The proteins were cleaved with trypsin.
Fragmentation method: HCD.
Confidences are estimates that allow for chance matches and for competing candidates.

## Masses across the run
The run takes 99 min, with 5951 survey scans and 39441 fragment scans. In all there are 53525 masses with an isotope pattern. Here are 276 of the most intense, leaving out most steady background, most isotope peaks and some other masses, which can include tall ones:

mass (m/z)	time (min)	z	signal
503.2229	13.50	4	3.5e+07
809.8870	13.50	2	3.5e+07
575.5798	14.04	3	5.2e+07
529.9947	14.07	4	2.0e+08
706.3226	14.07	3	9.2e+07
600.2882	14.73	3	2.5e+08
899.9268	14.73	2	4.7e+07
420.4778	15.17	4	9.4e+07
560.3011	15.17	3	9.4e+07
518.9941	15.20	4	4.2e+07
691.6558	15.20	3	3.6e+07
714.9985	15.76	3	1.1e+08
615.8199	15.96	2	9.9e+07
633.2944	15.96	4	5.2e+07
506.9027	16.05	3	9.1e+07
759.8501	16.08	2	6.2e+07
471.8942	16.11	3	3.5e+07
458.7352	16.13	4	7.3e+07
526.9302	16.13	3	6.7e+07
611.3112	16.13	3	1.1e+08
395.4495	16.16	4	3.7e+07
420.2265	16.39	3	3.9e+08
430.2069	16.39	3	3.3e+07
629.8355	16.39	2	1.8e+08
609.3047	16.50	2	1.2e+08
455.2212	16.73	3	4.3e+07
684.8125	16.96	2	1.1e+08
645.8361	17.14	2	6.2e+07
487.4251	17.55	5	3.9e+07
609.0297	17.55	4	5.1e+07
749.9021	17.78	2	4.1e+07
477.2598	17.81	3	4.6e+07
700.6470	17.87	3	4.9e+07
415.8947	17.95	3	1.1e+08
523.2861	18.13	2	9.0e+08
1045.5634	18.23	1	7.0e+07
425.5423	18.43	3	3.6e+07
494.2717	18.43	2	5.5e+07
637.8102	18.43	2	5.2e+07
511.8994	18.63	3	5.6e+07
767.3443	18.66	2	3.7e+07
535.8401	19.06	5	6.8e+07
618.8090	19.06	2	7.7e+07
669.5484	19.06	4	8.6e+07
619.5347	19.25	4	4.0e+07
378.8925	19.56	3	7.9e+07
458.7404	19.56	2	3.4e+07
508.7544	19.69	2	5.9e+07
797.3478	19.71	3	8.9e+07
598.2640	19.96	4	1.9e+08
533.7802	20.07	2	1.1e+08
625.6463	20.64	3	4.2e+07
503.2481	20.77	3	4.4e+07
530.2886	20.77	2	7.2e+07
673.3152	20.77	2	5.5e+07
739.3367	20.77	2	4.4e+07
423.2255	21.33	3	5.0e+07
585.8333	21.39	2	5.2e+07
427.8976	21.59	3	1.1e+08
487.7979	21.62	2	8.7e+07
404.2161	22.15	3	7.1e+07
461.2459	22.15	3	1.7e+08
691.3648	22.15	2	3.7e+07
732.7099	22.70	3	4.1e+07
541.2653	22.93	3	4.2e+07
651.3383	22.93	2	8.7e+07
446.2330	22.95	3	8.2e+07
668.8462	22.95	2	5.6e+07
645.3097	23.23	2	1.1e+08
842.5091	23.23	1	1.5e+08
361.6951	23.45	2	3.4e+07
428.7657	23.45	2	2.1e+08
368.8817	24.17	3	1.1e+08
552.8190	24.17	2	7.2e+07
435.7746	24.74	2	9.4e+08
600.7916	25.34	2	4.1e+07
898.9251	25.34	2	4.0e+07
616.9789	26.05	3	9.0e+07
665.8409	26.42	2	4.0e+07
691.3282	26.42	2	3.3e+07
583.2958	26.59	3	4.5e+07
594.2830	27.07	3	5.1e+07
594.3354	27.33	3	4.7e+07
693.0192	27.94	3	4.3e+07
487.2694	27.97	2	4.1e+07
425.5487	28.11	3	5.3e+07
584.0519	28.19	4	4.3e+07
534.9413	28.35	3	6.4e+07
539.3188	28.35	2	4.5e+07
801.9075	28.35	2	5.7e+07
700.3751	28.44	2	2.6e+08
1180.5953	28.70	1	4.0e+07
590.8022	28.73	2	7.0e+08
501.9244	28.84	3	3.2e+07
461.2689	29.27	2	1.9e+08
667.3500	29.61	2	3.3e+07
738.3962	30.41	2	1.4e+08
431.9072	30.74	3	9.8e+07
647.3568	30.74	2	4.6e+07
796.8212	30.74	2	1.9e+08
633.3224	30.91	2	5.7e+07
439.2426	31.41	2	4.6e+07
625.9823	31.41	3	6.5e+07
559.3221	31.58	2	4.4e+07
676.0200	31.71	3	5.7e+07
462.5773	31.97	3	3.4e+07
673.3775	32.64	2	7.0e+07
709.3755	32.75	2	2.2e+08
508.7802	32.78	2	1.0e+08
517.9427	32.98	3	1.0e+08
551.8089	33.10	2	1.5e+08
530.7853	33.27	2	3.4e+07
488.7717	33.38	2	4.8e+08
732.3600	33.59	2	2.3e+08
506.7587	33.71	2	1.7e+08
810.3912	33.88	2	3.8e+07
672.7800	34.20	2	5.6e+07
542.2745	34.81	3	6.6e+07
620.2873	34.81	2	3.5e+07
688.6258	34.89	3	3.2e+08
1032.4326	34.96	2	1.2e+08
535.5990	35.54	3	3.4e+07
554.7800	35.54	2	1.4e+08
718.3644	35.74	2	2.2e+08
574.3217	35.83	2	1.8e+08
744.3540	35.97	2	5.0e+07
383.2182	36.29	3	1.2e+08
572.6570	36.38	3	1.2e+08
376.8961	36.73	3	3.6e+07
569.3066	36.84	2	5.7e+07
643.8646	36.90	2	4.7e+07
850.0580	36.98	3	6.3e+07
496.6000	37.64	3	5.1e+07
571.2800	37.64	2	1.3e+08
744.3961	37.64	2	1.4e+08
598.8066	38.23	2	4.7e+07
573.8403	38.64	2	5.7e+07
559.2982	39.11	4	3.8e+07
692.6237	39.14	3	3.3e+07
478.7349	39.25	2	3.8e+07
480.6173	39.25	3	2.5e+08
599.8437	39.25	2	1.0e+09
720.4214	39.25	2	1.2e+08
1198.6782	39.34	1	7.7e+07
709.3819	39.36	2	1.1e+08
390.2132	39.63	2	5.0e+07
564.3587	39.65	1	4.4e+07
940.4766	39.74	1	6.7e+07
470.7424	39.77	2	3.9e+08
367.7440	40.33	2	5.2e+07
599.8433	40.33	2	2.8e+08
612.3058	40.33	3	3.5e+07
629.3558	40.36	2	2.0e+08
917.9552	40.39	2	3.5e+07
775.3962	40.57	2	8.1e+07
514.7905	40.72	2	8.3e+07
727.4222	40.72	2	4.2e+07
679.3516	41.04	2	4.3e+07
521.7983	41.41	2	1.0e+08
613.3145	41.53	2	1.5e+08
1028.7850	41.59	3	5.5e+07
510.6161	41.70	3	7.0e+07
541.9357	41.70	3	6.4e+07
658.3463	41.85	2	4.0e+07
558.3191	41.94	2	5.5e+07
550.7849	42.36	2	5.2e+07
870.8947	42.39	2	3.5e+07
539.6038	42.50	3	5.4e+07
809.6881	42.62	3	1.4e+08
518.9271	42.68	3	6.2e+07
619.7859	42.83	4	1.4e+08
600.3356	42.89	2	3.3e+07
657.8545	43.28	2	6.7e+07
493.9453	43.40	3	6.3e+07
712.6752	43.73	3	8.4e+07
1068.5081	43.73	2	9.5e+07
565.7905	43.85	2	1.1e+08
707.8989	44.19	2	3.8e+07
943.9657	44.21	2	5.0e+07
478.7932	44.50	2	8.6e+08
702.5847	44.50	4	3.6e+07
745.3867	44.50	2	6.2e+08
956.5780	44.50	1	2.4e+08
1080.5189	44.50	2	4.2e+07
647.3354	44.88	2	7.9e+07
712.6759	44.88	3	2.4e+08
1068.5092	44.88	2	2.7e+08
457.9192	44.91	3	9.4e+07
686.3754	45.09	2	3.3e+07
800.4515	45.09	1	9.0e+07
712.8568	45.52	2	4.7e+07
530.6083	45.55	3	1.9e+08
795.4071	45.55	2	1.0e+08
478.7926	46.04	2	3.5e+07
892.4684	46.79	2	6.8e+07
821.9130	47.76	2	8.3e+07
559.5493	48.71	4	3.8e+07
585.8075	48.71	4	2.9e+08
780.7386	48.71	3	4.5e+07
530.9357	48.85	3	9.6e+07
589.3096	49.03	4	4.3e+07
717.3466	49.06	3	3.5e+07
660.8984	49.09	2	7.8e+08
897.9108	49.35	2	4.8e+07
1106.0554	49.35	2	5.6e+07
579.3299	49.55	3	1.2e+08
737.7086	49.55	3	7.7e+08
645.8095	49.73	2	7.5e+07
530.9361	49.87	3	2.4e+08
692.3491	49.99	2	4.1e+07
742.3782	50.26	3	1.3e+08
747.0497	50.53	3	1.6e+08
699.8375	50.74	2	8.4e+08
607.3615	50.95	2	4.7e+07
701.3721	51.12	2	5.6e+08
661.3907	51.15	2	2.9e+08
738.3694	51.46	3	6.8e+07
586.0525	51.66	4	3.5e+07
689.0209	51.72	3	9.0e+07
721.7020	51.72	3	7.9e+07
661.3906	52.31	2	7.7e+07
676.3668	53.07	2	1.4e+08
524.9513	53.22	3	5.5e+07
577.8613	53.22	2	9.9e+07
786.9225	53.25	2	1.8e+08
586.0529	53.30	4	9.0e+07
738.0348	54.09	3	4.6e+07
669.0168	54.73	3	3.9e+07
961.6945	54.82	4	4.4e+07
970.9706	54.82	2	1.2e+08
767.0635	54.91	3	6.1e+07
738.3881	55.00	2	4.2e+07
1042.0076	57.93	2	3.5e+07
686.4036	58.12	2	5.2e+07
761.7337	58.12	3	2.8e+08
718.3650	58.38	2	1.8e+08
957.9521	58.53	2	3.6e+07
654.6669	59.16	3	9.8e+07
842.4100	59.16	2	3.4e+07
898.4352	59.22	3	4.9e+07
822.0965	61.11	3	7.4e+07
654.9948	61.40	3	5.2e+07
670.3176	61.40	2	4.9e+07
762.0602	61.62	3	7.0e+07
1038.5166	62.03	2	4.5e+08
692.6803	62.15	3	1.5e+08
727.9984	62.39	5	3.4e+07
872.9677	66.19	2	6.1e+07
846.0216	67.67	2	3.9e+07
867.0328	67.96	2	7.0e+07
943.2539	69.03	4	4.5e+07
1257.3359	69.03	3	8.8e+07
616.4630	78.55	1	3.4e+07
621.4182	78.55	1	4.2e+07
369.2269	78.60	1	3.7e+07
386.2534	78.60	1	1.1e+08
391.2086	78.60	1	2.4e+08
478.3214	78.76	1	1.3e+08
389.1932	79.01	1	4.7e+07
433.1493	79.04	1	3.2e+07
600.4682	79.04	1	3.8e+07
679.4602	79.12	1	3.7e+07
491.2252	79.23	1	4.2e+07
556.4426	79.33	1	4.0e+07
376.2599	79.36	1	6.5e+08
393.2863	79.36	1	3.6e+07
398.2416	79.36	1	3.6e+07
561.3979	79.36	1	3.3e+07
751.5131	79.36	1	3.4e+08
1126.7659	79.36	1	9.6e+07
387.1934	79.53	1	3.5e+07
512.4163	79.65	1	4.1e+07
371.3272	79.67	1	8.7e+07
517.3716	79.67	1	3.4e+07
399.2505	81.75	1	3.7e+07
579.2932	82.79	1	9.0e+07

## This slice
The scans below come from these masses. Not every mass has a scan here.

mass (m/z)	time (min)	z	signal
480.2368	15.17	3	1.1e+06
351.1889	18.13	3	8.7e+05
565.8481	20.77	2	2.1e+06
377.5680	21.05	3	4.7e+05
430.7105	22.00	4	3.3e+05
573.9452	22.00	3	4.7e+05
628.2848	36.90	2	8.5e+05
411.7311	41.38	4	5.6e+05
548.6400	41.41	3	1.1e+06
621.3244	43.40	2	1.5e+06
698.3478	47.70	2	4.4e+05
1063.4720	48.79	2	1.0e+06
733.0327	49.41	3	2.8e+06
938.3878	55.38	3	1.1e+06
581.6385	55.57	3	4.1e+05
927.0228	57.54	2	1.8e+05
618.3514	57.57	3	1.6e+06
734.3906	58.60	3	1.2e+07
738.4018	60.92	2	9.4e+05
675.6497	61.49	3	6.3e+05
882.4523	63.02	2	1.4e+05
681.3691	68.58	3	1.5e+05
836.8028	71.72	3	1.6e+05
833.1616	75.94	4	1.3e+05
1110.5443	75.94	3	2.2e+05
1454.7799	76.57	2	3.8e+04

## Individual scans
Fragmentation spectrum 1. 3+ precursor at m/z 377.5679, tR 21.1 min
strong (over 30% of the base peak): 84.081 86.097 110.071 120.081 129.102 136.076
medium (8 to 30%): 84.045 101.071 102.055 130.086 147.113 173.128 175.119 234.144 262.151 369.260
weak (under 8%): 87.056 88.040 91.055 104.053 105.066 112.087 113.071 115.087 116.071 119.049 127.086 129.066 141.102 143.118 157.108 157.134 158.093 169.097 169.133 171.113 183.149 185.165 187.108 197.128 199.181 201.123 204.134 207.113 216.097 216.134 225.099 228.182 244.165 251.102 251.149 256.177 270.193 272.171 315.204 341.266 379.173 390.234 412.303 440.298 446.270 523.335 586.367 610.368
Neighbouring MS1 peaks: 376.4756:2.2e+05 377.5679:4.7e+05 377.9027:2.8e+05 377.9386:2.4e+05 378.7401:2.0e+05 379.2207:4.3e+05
Plausible peptides:
- RIVATSLGVSK (99%)
Peak annotations:
y1 147.113
y2 234.144
y4 390.234
b2 270.193
b3 369.260
b4 440.298
y1-H2O 129.102
y1-NH3 130.086
y2-H2O 216.134
y3-H2O 315.204
y4-NH3(2+) 187.108
b2-NH3(2+) 127.086
b5-H2O 523.335
b6-H2O 610.368
a3 341.266
a4 412.303
K-NH3 immonium 84.081
L/I immonium 86.097
R-NH3 immonium 112.087

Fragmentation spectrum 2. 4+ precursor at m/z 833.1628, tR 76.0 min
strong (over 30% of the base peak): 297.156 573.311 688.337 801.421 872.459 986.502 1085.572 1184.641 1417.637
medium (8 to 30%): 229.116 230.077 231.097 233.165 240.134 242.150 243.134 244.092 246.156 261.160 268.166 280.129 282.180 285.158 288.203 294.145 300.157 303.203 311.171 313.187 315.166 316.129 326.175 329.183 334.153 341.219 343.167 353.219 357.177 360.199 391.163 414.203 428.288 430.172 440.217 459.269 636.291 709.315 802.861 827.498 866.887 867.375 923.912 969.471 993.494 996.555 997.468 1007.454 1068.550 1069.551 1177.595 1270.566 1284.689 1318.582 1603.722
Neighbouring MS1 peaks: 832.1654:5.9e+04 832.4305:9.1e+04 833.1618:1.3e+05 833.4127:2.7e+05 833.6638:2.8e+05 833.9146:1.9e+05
Plausible peptides:
- VGAETENVFHDAFWENLSVVVNALDNVNAR (99%)
Peak annotations:
y2 246.156
y3 360.199
y4 459.269
y5 573.311
y6 688.337
y7 801.421
y8 872.459
y9 986.502
y10 1085.572
y11 1184.641
b4 357.177
b12 1270.566
b13 1417.637
b14 1603.722
b15(2+) 866.887
b16(2+) 923.912
y9-NH3 969.471
y10-NH3 1068.550
b5-H2O 440.217
a4 329.183
internal LD 229.116
internal DN 230.077
internal ET 231.097
internal EN 244.092
internal VNA 285.158
internal NLS-H2O 297.156
internal ALD 300.157
internal VVN 313.187
internal NLS 315.166
internal WE 316.129
internal FW 334.153
internal WEN 430.172
y10-NH3 M+1 1069.551

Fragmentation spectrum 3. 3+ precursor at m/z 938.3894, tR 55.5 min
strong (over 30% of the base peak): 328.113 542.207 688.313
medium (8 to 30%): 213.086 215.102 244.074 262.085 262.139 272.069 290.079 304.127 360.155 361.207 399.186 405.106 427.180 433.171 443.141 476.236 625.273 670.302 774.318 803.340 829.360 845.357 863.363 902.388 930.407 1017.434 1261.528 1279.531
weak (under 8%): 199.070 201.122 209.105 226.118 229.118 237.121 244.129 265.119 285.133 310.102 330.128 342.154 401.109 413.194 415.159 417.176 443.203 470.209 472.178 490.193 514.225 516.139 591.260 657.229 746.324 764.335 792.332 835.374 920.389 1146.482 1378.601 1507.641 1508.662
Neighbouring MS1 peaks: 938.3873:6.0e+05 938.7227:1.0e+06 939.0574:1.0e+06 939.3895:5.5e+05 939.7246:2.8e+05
Plausible peptides:
- EGYTGFHAGPFDVEC[Carbamidomethyl]EDVDPDDVDK (99%)
Peak annotations:
y2 262.139
y3 361.207
y4 476.236
y5 591.260
y6 688.313
y7 803.340
y10 1146.482
b7 792.332
b8 863.363
b9 920.389
b10 1017.434
b12 1279.531
b13 1378.601
b14 1507.641
y2-H2O 244.129
y6-H2O 670.302
b4-H2O 433.171
b5-H2O 490.193
b7-H2O 774.318
b8-H2O 845.357
b9-H2O 902.388
b12-H2O 1261.528
a7 764.335
a8 835.374
internal VE-CO 201.122
internal HA 209.105
internal DP 213.086
internal DV 215.102
internal AGP 226.118
internal VE 229.118
internal YT-CO 237.121
internal EC[Carbamidomethyl]-CO 262.085
internal YT 265.119
internal EC[Carbamidomethyl]-H2O 272.069
internal FH 285.133
internal EC[Carbamidomethyl] 290.079
internal DPD 328.113
internal DVD 330.128
internal GFH 342.154
internal PFD 360.155
internal C[Carbamidomethyl]ED 405.106
internal GFHA 413.194
internal GPFD 417.176
internal DVDP 427.180
internal DPDD 443.141
internal TGFH 443.203
internal PDDVD 542.207

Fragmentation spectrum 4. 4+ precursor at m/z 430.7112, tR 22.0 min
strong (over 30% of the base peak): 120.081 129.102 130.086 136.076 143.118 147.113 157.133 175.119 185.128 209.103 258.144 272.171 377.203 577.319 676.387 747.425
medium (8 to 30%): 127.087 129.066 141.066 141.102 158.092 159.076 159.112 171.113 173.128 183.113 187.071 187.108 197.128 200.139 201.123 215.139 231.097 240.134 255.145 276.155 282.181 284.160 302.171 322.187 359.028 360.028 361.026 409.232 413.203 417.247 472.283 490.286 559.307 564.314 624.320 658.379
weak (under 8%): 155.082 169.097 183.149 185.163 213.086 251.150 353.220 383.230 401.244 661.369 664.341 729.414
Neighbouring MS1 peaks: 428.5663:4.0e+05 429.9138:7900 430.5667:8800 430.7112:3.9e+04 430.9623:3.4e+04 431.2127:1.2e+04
Plausible peptides:
- AHLPSFAAN[Deamidated]GESQHPR (45%)
- another sequence or form (55%)
Peak annotations:
y1 175.119
y2 272.171
y3 409.232
y5 624.320
b2 209.103
b3 322.187
y1-NH3 158.092
y2-NH3 255.145
F immonium 120.081

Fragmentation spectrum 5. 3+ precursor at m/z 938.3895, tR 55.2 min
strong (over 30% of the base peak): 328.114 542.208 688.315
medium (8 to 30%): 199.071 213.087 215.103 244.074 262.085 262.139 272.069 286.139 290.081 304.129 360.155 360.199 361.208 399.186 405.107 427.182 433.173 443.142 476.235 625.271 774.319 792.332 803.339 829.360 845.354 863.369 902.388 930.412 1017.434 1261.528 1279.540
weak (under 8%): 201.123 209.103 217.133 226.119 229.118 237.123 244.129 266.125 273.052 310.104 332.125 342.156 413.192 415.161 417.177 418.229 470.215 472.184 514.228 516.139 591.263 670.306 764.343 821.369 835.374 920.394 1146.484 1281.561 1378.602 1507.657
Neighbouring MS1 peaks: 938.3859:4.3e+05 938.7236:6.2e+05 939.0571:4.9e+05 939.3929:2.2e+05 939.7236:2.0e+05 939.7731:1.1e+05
The same precursor as scan 3 and at about the same time. The peaks in common include that scan's b14, y2, y3, y4, y5, y6, y7 and y10.
Plausible peptides:
- EGYTGFHAGPFDVEC[Carbamidomethyl]EDVDPDDVDK (99%)
Peak annotations:
y2 262.139
y3 361.208
y4 476.235
y5 591.263
y6 688.315
y7 803.339
y10 1146.484
b7 792.332
b8 863.369
b9 920.394
b10 1017.434
b12 1279.540
b13 1378.602
b14 1507.657
y2-H2O 244.129
y6-H2O 670.306
b3-H2O 332.125
b4-H2O 433.173
b7-H2O 774.319
b8-H2O 845.354
b9-H2O 902.388
b12-H2O 1261.528
a8 835.374
internal VE-CO 201.123
internal HA 209.103
internal DP 213.087
internal DV 215.103
internal AGP 226.119
internal VE 229.118
internal EC[Carbamidomethyl]-CO 262.085
internal HAG 266.125
internal EC[Carbamidomethyl]-H2O 272.069
internal EC[Carbamidomethyl] 290.081
internal DPD 328.114
internal GFH 342.156
internal PFD 360.155
internal C[Carbamidomethyl]ED 405.107
internal GFHA 413.192
internal GPFD 417.177
internal DVDP 427.182
internal DPDD 443.142
internal PDDVD 542.208

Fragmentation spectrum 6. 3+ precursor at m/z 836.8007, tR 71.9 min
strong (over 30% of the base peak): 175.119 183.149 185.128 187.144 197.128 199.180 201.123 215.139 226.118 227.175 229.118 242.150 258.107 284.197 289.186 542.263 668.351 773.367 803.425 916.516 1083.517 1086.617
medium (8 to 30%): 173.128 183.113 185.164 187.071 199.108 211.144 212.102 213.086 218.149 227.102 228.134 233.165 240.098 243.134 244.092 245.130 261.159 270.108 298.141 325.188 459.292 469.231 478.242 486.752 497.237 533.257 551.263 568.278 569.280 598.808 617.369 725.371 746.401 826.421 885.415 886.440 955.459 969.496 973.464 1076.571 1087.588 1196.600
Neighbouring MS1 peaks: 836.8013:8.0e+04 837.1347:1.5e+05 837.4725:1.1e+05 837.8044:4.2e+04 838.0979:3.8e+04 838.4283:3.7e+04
Plausible peptides:
- LGHNFVGTEQILLGLIGEGTGIAAK (99%)
Peak annotations:
y2 218.149
y3 289.186
y5 459.292
y7 617.369
y8 746.401
y9 803.425
y10 916.516
y12 1086.617
b5 569.280
b6 668.351
b7 725.371
b8 826.421
b9 955.459
b9(2+) 478.242
b10 1083.517
b10(2+) 542.263
b11 1196.600
b11(2+) 598.808
y2-NH3 201.123
b5-H2O 551.263
b9-H2O(2+) 469.231
b10-H2O(2+) 533.257
internal IA 185.128
internal GE 187.071
internal IL-CO 199.180
internal IL 227.175
internal EQ-H2O 240.098
internal QI 242.150
internal GEG 244.092
internal EQ 258.107
internal LLG 284.197

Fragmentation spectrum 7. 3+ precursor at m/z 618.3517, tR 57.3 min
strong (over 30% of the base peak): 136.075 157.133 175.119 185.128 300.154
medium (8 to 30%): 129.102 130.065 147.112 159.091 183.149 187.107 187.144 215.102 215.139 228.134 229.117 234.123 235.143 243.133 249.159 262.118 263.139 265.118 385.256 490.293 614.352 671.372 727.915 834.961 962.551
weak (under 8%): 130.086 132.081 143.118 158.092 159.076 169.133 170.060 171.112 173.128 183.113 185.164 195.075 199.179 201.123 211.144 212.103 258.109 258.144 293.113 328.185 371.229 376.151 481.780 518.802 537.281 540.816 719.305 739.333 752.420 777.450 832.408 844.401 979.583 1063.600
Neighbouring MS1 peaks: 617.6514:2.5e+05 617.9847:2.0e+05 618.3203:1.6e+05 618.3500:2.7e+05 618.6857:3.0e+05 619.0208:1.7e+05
Plausible peptides:
- ALDVLNFTPLNNRPIR (99%)
Peak annotations:
y1 175.119
y3 385.256
y8 979.583
y8(2+) 490.293
y9(2+) 540.816
y10(2+) 614.352
y11(2+) 671.372
y12(2+) 727.915
y13(2+) 777.450
y14(2+) 834.961
b2 185.128
b3 300.154
y1-NH3 158.092
y6-NH3 752.420
y8-NH3 962.551
y8-NH3(2+) 481.780
y9-NH3 1063.600
a2 157.133
internal LDV 328.185

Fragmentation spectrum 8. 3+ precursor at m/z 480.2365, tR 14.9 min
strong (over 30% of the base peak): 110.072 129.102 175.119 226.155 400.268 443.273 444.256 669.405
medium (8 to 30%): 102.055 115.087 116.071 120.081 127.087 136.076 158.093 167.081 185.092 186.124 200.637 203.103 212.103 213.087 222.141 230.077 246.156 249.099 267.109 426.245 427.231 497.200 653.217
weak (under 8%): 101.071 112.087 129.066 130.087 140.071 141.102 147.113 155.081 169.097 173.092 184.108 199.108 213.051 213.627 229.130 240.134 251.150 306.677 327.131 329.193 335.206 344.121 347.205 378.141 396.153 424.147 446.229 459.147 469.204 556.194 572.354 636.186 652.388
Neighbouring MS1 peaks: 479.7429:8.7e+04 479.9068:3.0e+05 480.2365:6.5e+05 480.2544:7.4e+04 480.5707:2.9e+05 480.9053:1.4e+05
Plausible peptides: no peptide assigned

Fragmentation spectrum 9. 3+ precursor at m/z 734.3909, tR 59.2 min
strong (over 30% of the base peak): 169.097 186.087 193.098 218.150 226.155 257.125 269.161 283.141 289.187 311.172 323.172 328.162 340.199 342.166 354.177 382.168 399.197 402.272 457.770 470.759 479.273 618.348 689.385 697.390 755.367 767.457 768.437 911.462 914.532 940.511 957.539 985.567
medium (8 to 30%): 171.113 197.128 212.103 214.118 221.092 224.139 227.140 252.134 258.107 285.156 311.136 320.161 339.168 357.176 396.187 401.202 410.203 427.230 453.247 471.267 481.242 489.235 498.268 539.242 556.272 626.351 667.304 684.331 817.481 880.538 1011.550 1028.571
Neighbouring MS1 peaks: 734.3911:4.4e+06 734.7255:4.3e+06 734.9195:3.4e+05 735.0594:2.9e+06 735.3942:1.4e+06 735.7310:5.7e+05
Plausible peptides:
- AAANAVEGAVGYVAPK[Carbamyl]ASELAAK (90%)
Peak annotations:
y2 218.150
y3 289.187
y4 402.272
y6 618.348
y7 689.385
y9 957.539
y9(2+) 479.273
y10 1028.571
b3 214.118
b4 328.162
b5 399.197
b6 498.268
b8 684.331
b9 755.367
b11 911.462
y9-NH3 940.511
y9-NH3(2+) 470.759
y10-NH3 1011.550
b4-NH3 311.136
b5-NH3 382.168
b6-NH3 481.242
b8-NH3 667.304
internal AAN 257.125
internal EGA 258.107
internal NAV 285.156
internal VGY 320.161
internal APK[Carbamyl] 340.199
internal AVEG 357.176
internal ASEL 401.202
internal PK[Carbamyl]AS 427.230
internal PK[Carbamyl]ASE 556.272

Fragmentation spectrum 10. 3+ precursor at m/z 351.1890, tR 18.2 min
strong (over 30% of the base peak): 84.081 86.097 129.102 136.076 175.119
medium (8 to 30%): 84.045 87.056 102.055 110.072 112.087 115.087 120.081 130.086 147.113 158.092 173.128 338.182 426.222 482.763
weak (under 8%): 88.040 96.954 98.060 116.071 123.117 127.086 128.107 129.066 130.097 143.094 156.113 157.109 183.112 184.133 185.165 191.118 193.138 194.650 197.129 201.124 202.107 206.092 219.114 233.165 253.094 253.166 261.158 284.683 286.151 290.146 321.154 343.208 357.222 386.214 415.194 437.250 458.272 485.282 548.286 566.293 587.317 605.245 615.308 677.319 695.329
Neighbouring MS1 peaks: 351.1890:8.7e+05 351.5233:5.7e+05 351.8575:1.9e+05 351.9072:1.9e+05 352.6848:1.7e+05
Plausible peptides:
- SLREEVYR (99%)
Peak annotations:
y1 175.119
y2 338.182
y3 437.250
y4 566.293
y5 695.329
y6(2+) 426.222
y7(2+) 482.763
b2 201.124
b3 357.222
b5 615.308
y1-H2O 157.109
y1-NH3 158.092
y2-NH3 321.154
y4-H2O 548.286
y5-H2O 677.319
b2-H2O 183.112
a2 173.128
a5 587.317
internal RE 286.151
internal REE 415.194
E-H2O immonium 84.045
L/I immonium 86.097
E immonium 102.055
R-NH3 immonium 112.087
Y immonium 136.076

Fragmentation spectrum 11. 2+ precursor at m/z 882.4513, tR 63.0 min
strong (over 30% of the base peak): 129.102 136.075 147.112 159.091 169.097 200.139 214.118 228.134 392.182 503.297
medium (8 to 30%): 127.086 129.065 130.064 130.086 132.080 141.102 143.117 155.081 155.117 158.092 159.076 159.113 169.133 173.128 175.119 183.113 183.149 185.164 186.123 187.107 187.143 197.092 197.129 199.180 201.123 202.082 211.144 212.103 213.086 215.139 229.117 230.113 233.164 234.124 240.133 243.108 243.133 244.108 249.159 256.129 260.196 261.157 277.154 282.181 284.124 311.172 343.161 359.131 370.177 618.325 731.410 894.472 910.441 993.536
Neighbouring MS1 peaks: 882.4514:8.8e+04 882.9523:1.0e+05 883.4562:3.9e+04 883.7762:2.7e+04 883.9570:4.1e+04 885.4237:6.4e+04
Plausible peptides:
- VNLDSNQVYLDGWLK (99%)
Peak annotations:
y1 147.112
y2 260.196
y4 503.297
y5 618.325
y6 731.410
y7 894.472
y8 993.536
b2 214.118
y1-H2O 129.102
y1-NH3 130.086
b2-NH3 197.092
a2 186.123
internal NLD 343.161
internal DGW 359.131
internal YLD 392.182
Y immonium 136.075
W immonium 159.091

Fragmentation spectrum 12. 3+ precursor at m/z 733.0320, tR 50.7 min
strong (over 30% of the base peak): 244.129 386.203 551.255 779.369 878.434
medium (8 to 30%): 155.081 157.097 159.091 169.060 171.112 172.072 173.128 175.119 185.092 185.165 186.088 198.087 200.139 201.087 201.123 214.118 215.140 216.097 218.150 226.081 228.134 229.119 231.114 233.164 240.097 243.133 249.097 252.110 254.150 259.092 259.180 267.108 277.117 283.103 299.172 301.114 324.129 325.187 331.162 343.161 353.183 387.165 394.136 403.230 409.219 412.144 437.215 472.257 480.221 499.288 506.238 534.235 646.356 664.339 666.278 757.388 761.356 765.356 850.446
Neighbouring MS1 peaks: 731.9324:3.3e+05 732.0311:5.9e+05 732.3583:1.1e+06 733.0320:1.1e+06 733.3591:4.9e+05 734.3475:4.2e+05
Plausible peptides:
- [Carbamyl]-GINASQFNLSGTRIGSFNDR (25%)
- another sequence or form (75%)
Peak annotations:
y1 175.119
y4 551.255
b2 214.118
b7 761.356
y3-NH3 387.165
y4-NH3 534.235

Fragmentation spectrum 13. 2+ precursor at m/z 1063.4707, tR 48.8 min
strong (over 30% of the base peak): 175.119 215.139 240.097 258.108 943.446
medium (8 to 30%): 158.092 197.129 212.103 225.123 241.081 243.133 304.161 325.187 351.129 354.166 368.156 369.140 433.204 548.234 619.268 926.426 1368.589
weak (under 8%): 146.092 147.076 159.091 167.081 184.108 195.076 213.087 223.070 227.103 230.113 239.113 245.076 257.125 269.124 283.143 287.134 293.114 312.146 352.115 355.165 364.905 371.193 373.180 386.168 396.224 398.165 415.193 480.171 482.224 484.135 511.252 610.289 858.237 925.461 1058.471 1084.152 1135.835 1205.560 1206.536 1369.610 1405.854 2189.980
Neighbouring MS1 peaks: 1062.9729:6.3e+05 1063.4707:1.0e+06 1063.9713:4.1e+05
Plausible peptides:
- ELEQQEYFDPNLADEER at M+1 (99%)
Peak annotations:
y1 175.119
y2 304.161
y3 433.204
y4 548.234
y5 619.268
y8 943.446
y9 1058.471
b2 243.133
y1-NH3 158.092
y2-NH3 287.134
y3-H2O 415.193
y8-NH3 926.426
b2-H2O 225.123
b3-H2O 354.166
b4-H2O 482.224
b5-H2O 610.289
a2 215.139
internal PN-CO 184.108
internal PN 212.103
internal DP 213.087
internal EQ-CO 230.113
internal EQ-H2O 240.097
internal DE 245.076
internal QQ 257.125
internal EQ 258.108
internal EY 293.114
internal PNL 325.187
internal EQQ-H2O 368.156
internal LEQ 371.193
internal EQQ 386.168
internal PNLA 396.224
internal PNLAD 511.252

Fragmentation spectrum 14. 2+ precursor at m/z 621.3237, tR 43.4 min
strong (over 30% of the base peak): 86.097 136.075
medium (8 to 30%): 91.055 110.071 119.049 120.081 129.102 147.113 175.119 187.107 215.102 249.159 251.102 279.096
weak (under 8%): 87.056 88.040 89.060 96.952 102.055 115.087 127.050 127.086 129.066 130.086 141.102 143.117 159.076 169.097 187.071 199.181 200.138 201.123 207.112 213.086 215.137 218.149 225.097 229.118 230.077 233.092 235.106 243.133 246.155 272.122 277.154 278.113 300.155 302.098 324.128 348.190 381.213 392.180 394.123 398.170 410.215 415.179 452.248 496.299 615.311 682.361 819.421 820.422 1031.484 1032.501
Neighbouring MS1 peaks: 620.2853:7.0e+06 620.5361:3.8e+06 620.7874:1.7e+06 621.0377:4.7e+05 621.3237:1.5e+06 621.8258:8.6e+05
Plausible peptides:
- VDGELIYAYAK (99%)
Peak annotations:
y1 147.113
y2 218.149
y3 381.213
y4 452.248
y5 615.311
b2 215.102
b3 272.122
y1-H2O 129.102
y1-NH3 130.086
y2-H2O 200.138
y2-NH3 201.123
a2 187.107
internal GE-CO 159.076
internal GE 187.071
internal YA-CO 207.112
internal EL-CO 215.137
internal YA 235.106
internal EL 243.133
internal IY-CO 249.159
internal IY 277.154
internal GEL 300.155
internal DGE 302.098
internal IYA 348.190
internal YAY 398.170
internal DGEL 415.179
L/I immonium 86.097
D immonium 88.040
E immonium 102.055
Y immonium 136.075

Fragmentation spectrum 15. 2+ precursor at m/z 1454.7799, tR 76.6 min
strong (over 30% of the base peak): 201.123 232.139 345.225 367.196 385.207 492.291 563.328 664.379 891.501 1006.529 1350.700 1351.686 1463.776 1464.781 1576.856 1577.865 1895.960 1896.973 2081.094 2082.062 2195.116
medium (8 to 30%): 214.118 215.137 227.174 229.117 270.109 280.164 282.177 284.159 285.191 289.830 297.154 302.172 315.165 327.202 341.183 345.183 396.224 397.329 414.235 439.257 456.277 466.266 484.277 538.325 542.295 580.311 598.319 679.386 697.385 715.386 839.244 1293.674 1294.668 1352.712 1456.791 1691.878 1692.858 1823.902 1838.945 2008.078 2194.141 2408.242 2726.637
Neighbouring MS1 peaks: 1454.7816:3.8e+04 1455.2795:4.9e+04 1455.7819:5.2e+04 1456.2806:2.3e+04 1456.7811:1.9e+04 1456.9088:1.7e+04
Plausible peptides:
- SLTTVGGVIGQGFDILGSTVDNLTAFLGR (99%)
Peak annotations:
y2 232.139
y3 345.225
y4 492.291
y5 563.328
y6 664.379
y8 891.501
y9 1006.529
y12 1293.674
y13 1350.700
y14 1463.776
y15 1576.856
y16 1691.878
y17 1838.945
y18 1895.960
y20 2081.094
y21 2194.141
b2 201.123
b3 302.172
b8 715.386
b3-H2O 284.159
b4-H2O 385.207
b5-H2O 484.277
b7-H2O 598.319
b8-H2O 697.385
internal VGG 214.118
internal LT 215.137
internal IL 227.174
internal DI 229.117
internal TVGG 315.165
internal GGVI 327.202
y12 M+1 1294.668
y14 M+1 1464.781
y15 M+1 1577.865
y18 M+1 1896.973

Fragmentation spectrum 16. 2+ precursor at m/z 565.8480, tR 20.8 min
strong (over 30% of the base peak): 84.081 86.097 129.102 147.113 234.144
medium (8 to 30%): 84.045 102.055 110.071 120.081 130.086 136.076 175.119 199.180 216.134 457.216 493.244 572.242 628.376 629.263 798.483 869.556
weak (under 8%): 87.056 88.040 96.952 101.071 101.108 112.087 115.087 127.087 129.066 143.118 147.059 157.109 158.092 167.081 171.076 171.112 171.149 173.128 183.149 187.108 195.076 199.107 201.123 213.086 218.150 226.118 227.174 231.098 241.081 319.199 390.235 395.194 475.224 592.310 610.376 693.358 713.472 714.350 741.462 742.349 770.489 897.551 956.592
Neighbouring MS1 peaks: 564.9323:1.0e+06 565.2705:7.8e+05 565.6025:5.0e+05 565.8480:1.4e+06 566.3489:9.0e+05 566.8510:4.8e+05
Same neutral mass as scan 1, in a different charge state and at about the same time. Recurring here: that scan's y1, y2 and y4.
Plausible peptides:
- RIVATSLGVSK (99%)
Peak annotations:
y1 147.113
y2 234.144
y4 390.235
b6 628.376
b7 741.462
b8 798.483
b9 897.551
y1-H2O 129.102
y1-NH3 130.086
y2-H2O 216.134
a8 770.489
a9 869.556
K-NH3 immonium 84.081
L/I immonium 86.097
K immonium 101.108
R-NH3 immonium 112.087

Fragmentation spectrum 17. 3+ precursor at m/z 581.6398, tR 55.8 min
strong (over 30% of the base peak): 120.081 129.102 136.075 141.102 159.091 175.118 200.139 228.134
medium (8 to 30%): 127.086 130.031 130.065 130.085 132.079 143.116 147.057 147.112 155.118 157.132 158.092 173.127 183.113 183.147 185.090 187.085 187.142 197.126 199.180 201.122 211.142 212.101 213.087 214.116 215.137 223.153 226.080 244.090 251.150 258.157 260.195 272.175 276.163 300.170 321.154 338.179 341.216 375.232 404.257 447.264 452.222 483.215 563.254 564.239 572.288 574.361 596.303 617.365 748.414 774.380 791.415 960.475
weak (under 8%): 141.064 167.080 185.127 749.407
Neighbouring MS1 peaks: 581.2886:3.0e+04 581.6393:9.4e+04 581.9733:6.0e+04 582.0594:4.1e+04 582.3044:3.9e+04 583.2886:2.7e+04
Plausible peptides:
- NILWVNPDC[Carbamidomethyl]GLK[Carbamidomethyl]TR (30%)
- another sequence or form (70%)
Peak annotations:
y1 175.118
y2 276.163
y4 574.361
y6 791.415
b2 228.134
b3 341.216
y1-NH3 158.092
y2-H2O 258.157
y6-NH3 774.380
a2 200.139
W immonium 159.091

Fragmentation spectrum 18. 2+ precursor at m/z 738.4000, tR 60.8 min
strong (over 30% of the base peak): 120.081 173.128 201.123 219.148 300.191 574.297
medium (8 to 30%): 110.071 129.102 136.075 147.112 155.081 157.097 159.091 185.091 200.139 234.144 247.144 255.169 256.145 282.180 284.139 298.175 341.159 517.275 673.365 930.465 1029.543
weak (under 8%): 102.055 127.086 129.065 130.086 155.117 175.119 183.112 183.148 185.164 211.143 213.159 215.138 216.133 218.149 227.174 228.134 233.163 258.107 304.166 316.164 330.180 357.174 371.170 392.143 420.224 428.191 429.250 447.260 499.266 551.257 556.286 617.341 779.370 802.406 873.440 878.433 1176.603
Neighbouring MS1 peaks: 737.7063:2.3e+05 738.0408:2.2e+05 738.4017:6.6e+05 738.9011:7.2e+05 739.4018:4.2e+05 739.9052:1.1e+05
Plausible peptides:
- SLVFVGAEVGPWSK (99%)
Peak annotations:
y1 147.112
y2 234.144
y3 420.224
y4 517.275
y5 574.297
y6 673.365
y7 802.406
y8 873.440
y9 930.465
y11 1176.603
b2 201.123
b3 300.191
b4 447.260
y1-H2O 129.102
y1-NH3 130.086
y2-H2O 216.133
y4-H2O 499.266
y5-H2O 556.286
b2-H2O 183.112
b3-H2O 282.180
b4-H2O 429.250
a2 173.128
internal GP-CO 127.086
internal GA 129.065
internal GP 155.081
internal VG 157.097
internal LV-CO 185.164
internal LV 213.159
internal VF-CO 219.148
internal VGA 228.134
internal VF 247.144
internal PW-CO 256.145
internal GAE 258.107
internal PW 284.139
internal FVG 304.166
internal GPW 341.159
internal VGAE 357.174
internal PWS 371.170
internal GPWS 428.191
E immonium 102.055
F immonium 120.081
W immonium 159.091

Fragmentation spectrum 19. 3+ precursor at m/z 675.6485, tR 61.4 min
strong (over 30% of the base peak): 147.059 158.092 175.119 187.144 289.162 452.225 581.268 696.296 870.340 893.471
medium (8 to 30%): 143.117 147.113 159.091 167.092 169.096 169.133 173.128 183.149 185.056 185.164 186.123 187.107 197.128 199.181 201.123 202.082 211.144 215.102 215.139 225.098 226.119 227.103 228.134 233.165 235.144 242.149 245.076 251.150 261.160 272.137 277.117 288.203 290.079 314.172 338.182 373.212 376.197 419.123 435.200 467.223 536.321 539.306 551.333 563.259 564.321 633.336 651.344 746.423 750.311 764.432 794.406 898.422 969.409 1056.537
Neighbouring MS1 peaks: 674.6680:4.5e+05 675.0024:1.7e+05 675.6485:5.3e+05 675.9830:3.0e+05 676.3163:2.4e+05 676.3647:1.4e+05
Plausible peptides:
- VDVIHSLEYVC[Carbamidomethyl]EEYGGR (99%)
Peak annotations:
y1 175.119
y3 289.162
y4 452.225
y5 581.268
y7 870.340
y8 969.409
b2 215.102
b3 314.172
b6 651.344
b7 764.432
b8 893.471
b9 1056.537
y1-NH3 158.092
y3-NH3 272.137
y4-NH3 435.200
y5-H2O 563.259
b6-H2O 633.336
b7-H2O 746.423
a2 187.107
internal SL-CO 173.128
internal SL 201.123
internal HS 225.098
internal IH 251.150
internal C[Carbamidomethyl]E 290.079
internal IHS 338.182
internal C[Carbamidomethyl]EE 419.123
internal HSLE 467.223

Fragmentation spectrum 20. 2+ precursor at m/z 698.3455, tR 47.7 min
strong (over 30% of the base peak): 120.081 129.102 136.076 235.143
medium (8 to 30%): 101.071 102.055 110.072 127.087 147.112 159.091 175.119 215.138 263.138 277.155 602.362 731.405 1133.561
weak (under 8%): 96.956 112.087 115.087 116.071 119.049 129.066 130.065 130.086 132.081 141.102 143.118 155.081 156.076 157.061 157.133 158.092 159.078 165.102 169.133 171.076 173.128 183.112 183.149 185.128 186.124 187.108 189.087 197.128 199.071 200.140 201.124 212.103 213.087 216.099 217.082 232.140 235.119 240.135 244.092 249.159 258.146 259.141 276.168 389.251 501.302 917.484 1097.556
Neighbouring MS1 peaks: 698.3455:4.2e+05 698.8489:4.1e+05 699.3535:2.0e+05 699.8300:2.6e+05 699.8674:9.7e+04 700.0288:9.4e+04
Plausible peptides:
- YVSEWENVITR (99%)
Peak annotations:
y1 175.119
y2 276.168
y3 389.251
y5 602.362
y6 731.405
y7 917.484
y9 1133.561
b2 263.138
y1-NH3 158.092
y2-NH3 259.141
a2 235.143
internal VS 187.108
internal SE-CO 189.087
internal IT-H2O 197.128
internal SE-H2O 199.071
internal IT 215.138
internal EN-CO 216.099
internal SE 217.082
internal EN 244.092
E immonium 102.055
R-NH3 immonium 112.087
Y immonium 136.076
W immonium 159.091

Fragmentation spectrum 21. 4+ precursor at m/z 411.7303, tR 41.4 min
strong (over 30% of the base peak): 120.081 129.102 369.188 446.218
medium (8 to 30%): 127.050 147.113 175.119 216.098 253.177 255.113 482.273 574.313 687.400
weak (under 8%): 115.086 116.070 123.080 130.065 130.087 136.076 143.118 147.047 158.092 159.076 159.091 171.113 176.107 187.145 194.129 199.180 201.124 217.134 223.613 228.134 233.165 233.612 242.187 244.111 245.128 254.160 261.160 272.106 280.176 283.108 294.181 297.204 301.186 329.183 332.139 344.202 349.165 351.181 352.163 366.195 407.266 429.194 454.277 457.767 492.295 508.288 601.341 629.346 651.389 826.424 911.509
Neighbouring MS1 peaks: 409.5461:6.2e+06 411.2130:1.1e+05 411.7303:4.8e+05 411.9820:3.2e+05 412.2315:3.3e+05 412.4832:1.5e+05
Plausible peptides:
- RPDLFTGGLLKPC[Propionamide]R (90%)
Peak annotations:
y1 175.119
y2 349.165
y3 446.218
y3(2+) 223.613
y4 574.313
y5 687.400
y5(2+) 344.202
y8(2+) 457.767
y9(2+) 508.288
b2 254.160
b3 369.188
b4 482.273
b5 629.346
y1-NH3 158.092
y2-NH3 332.139
y3-NH3 429.194
b3-H2O 351.181
b3-NH3 352.163
b8-H2O 826.424
a4 454.277
internal GL-CO 143.118
internal TG 159.076
internal GL 171.113
internal TGG 216.098
internal GGL 228.134
internal LF-CO 233.165
internal LK 242.187
internal PC[Propionamide]-CO 244.111
internal LF 261.160
internal PC[Propionamide] 272.106
internal TGGL 329.183
F immonium 120.081

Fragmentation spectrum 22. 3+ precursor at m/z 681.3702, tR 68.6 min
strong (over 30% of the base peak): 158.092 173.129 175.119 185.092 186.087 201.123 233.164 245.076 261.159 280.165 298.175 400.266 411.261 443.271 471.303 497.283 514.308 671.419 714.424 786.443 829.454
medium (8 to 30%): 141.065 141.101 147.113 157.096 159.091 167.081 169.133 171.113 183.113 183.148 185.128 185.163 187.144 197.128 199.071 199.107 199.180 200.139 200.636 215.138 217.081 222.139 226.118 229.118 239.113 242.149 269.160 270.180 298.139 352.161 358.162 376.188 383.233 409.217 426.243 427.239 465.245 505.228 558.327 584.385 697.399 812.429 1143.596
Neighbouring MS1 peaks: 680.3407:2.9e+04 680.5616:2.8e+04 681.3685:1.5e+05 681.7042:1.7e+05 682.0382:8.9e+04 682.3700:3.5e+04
Plausible peptides: no confident match

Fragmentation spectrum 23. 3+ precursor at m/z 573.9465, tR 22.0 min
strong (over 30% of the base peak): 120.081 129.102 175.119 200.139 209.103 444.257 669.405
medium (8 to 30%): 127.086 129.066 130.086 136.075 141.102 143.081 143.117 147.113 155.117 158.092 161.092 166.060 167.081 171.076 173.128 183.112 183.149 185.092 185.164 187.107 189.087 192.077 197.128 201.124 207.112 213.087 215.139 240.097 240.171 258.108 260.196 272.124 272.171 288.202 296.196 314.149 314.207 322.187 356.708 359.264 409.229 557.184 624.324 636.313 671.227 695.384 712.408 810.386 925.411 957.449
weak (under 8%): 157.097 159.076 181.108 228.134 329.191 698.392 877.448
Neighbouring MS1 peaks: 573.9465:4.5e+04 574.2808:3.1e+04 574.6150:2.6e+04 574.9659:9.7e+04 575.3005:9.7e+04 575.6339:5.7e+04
Plausible peptides:
- AHLPSFAAN[Deamidated]GESQHPR (98%)
Peak annotations:
y1 175.119
y2 272.171
y3 409.229
y5 624.324
y7 810.386
y8 925.411
b2 209.103
b3 322.187
y1-NH3 158.092
a2 181.108
internal AAN[Deamidated] 258.108
F immonium 120.081

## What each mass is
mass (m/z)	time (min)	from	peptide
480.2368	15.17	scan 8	not assigned
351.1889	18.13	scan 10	SLREEVYR
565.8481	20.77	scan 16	RIVATSLGVSK
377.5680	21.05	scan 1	RIVATSLGVSK
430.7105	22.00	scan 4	AHLPSFAAN[Deamidated]GESQHPR (only a guess)
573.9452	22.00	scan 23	AHLPSFAAN[Deamidated]GESQHPR
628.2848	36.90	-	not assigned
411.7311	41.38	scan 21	RPDLFTGGLLKPC[Propionamide]R
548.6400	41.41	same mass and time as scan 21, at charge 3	RPDLFTGGLLKPC[Propionamide]R
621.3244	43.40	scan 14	VDGELIYAYAK
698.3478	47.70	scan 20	YVSEWENVITR
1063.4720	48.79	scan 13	ELEQQEYFDPNLADEER at M+1
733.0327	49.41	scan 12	[Carbamyl]-GINASQFNLSGTRIGSFNDR (only a guess)
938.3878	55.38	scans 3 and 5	EGYTGFHAGPFDVEC[Carbamidomethyl]EDVDPDDVDK
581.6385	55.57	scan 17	NILWVNPDC[Carbamidomethyl]GLK[Carbamidomethyl]TR (only a guess)
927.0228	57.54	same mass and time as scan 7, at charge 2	ALDVLNFTPLNNRPIR
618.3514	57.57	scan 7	ALDVLNFTPLNNRPIR
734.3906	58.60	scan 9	AAANAVEGAVGYVAPK[Carbamyl]ASELAAK
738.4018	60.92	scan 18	SLVFVGAEVGPWSK
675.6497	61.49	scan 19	VDVIHSLEYVC[Carbamidomethyl]EEYGGR
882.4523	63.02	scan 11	VNLDSNQVYLDGWLK
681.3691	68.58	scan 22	not assigned
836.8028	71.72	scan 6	LGHNFVGTEQILLGLIGEGTGIAAK
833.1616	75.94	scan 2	VGAETENVFHDAFWENLSVVVNALDNVNAR
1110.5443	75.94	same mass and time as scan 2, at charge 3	VGAETENVFHDAFWENLSVVVNALDNVNAR
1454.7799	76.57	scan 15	SLTTVGGVIGQGFDILGSTVDNLTAFLGR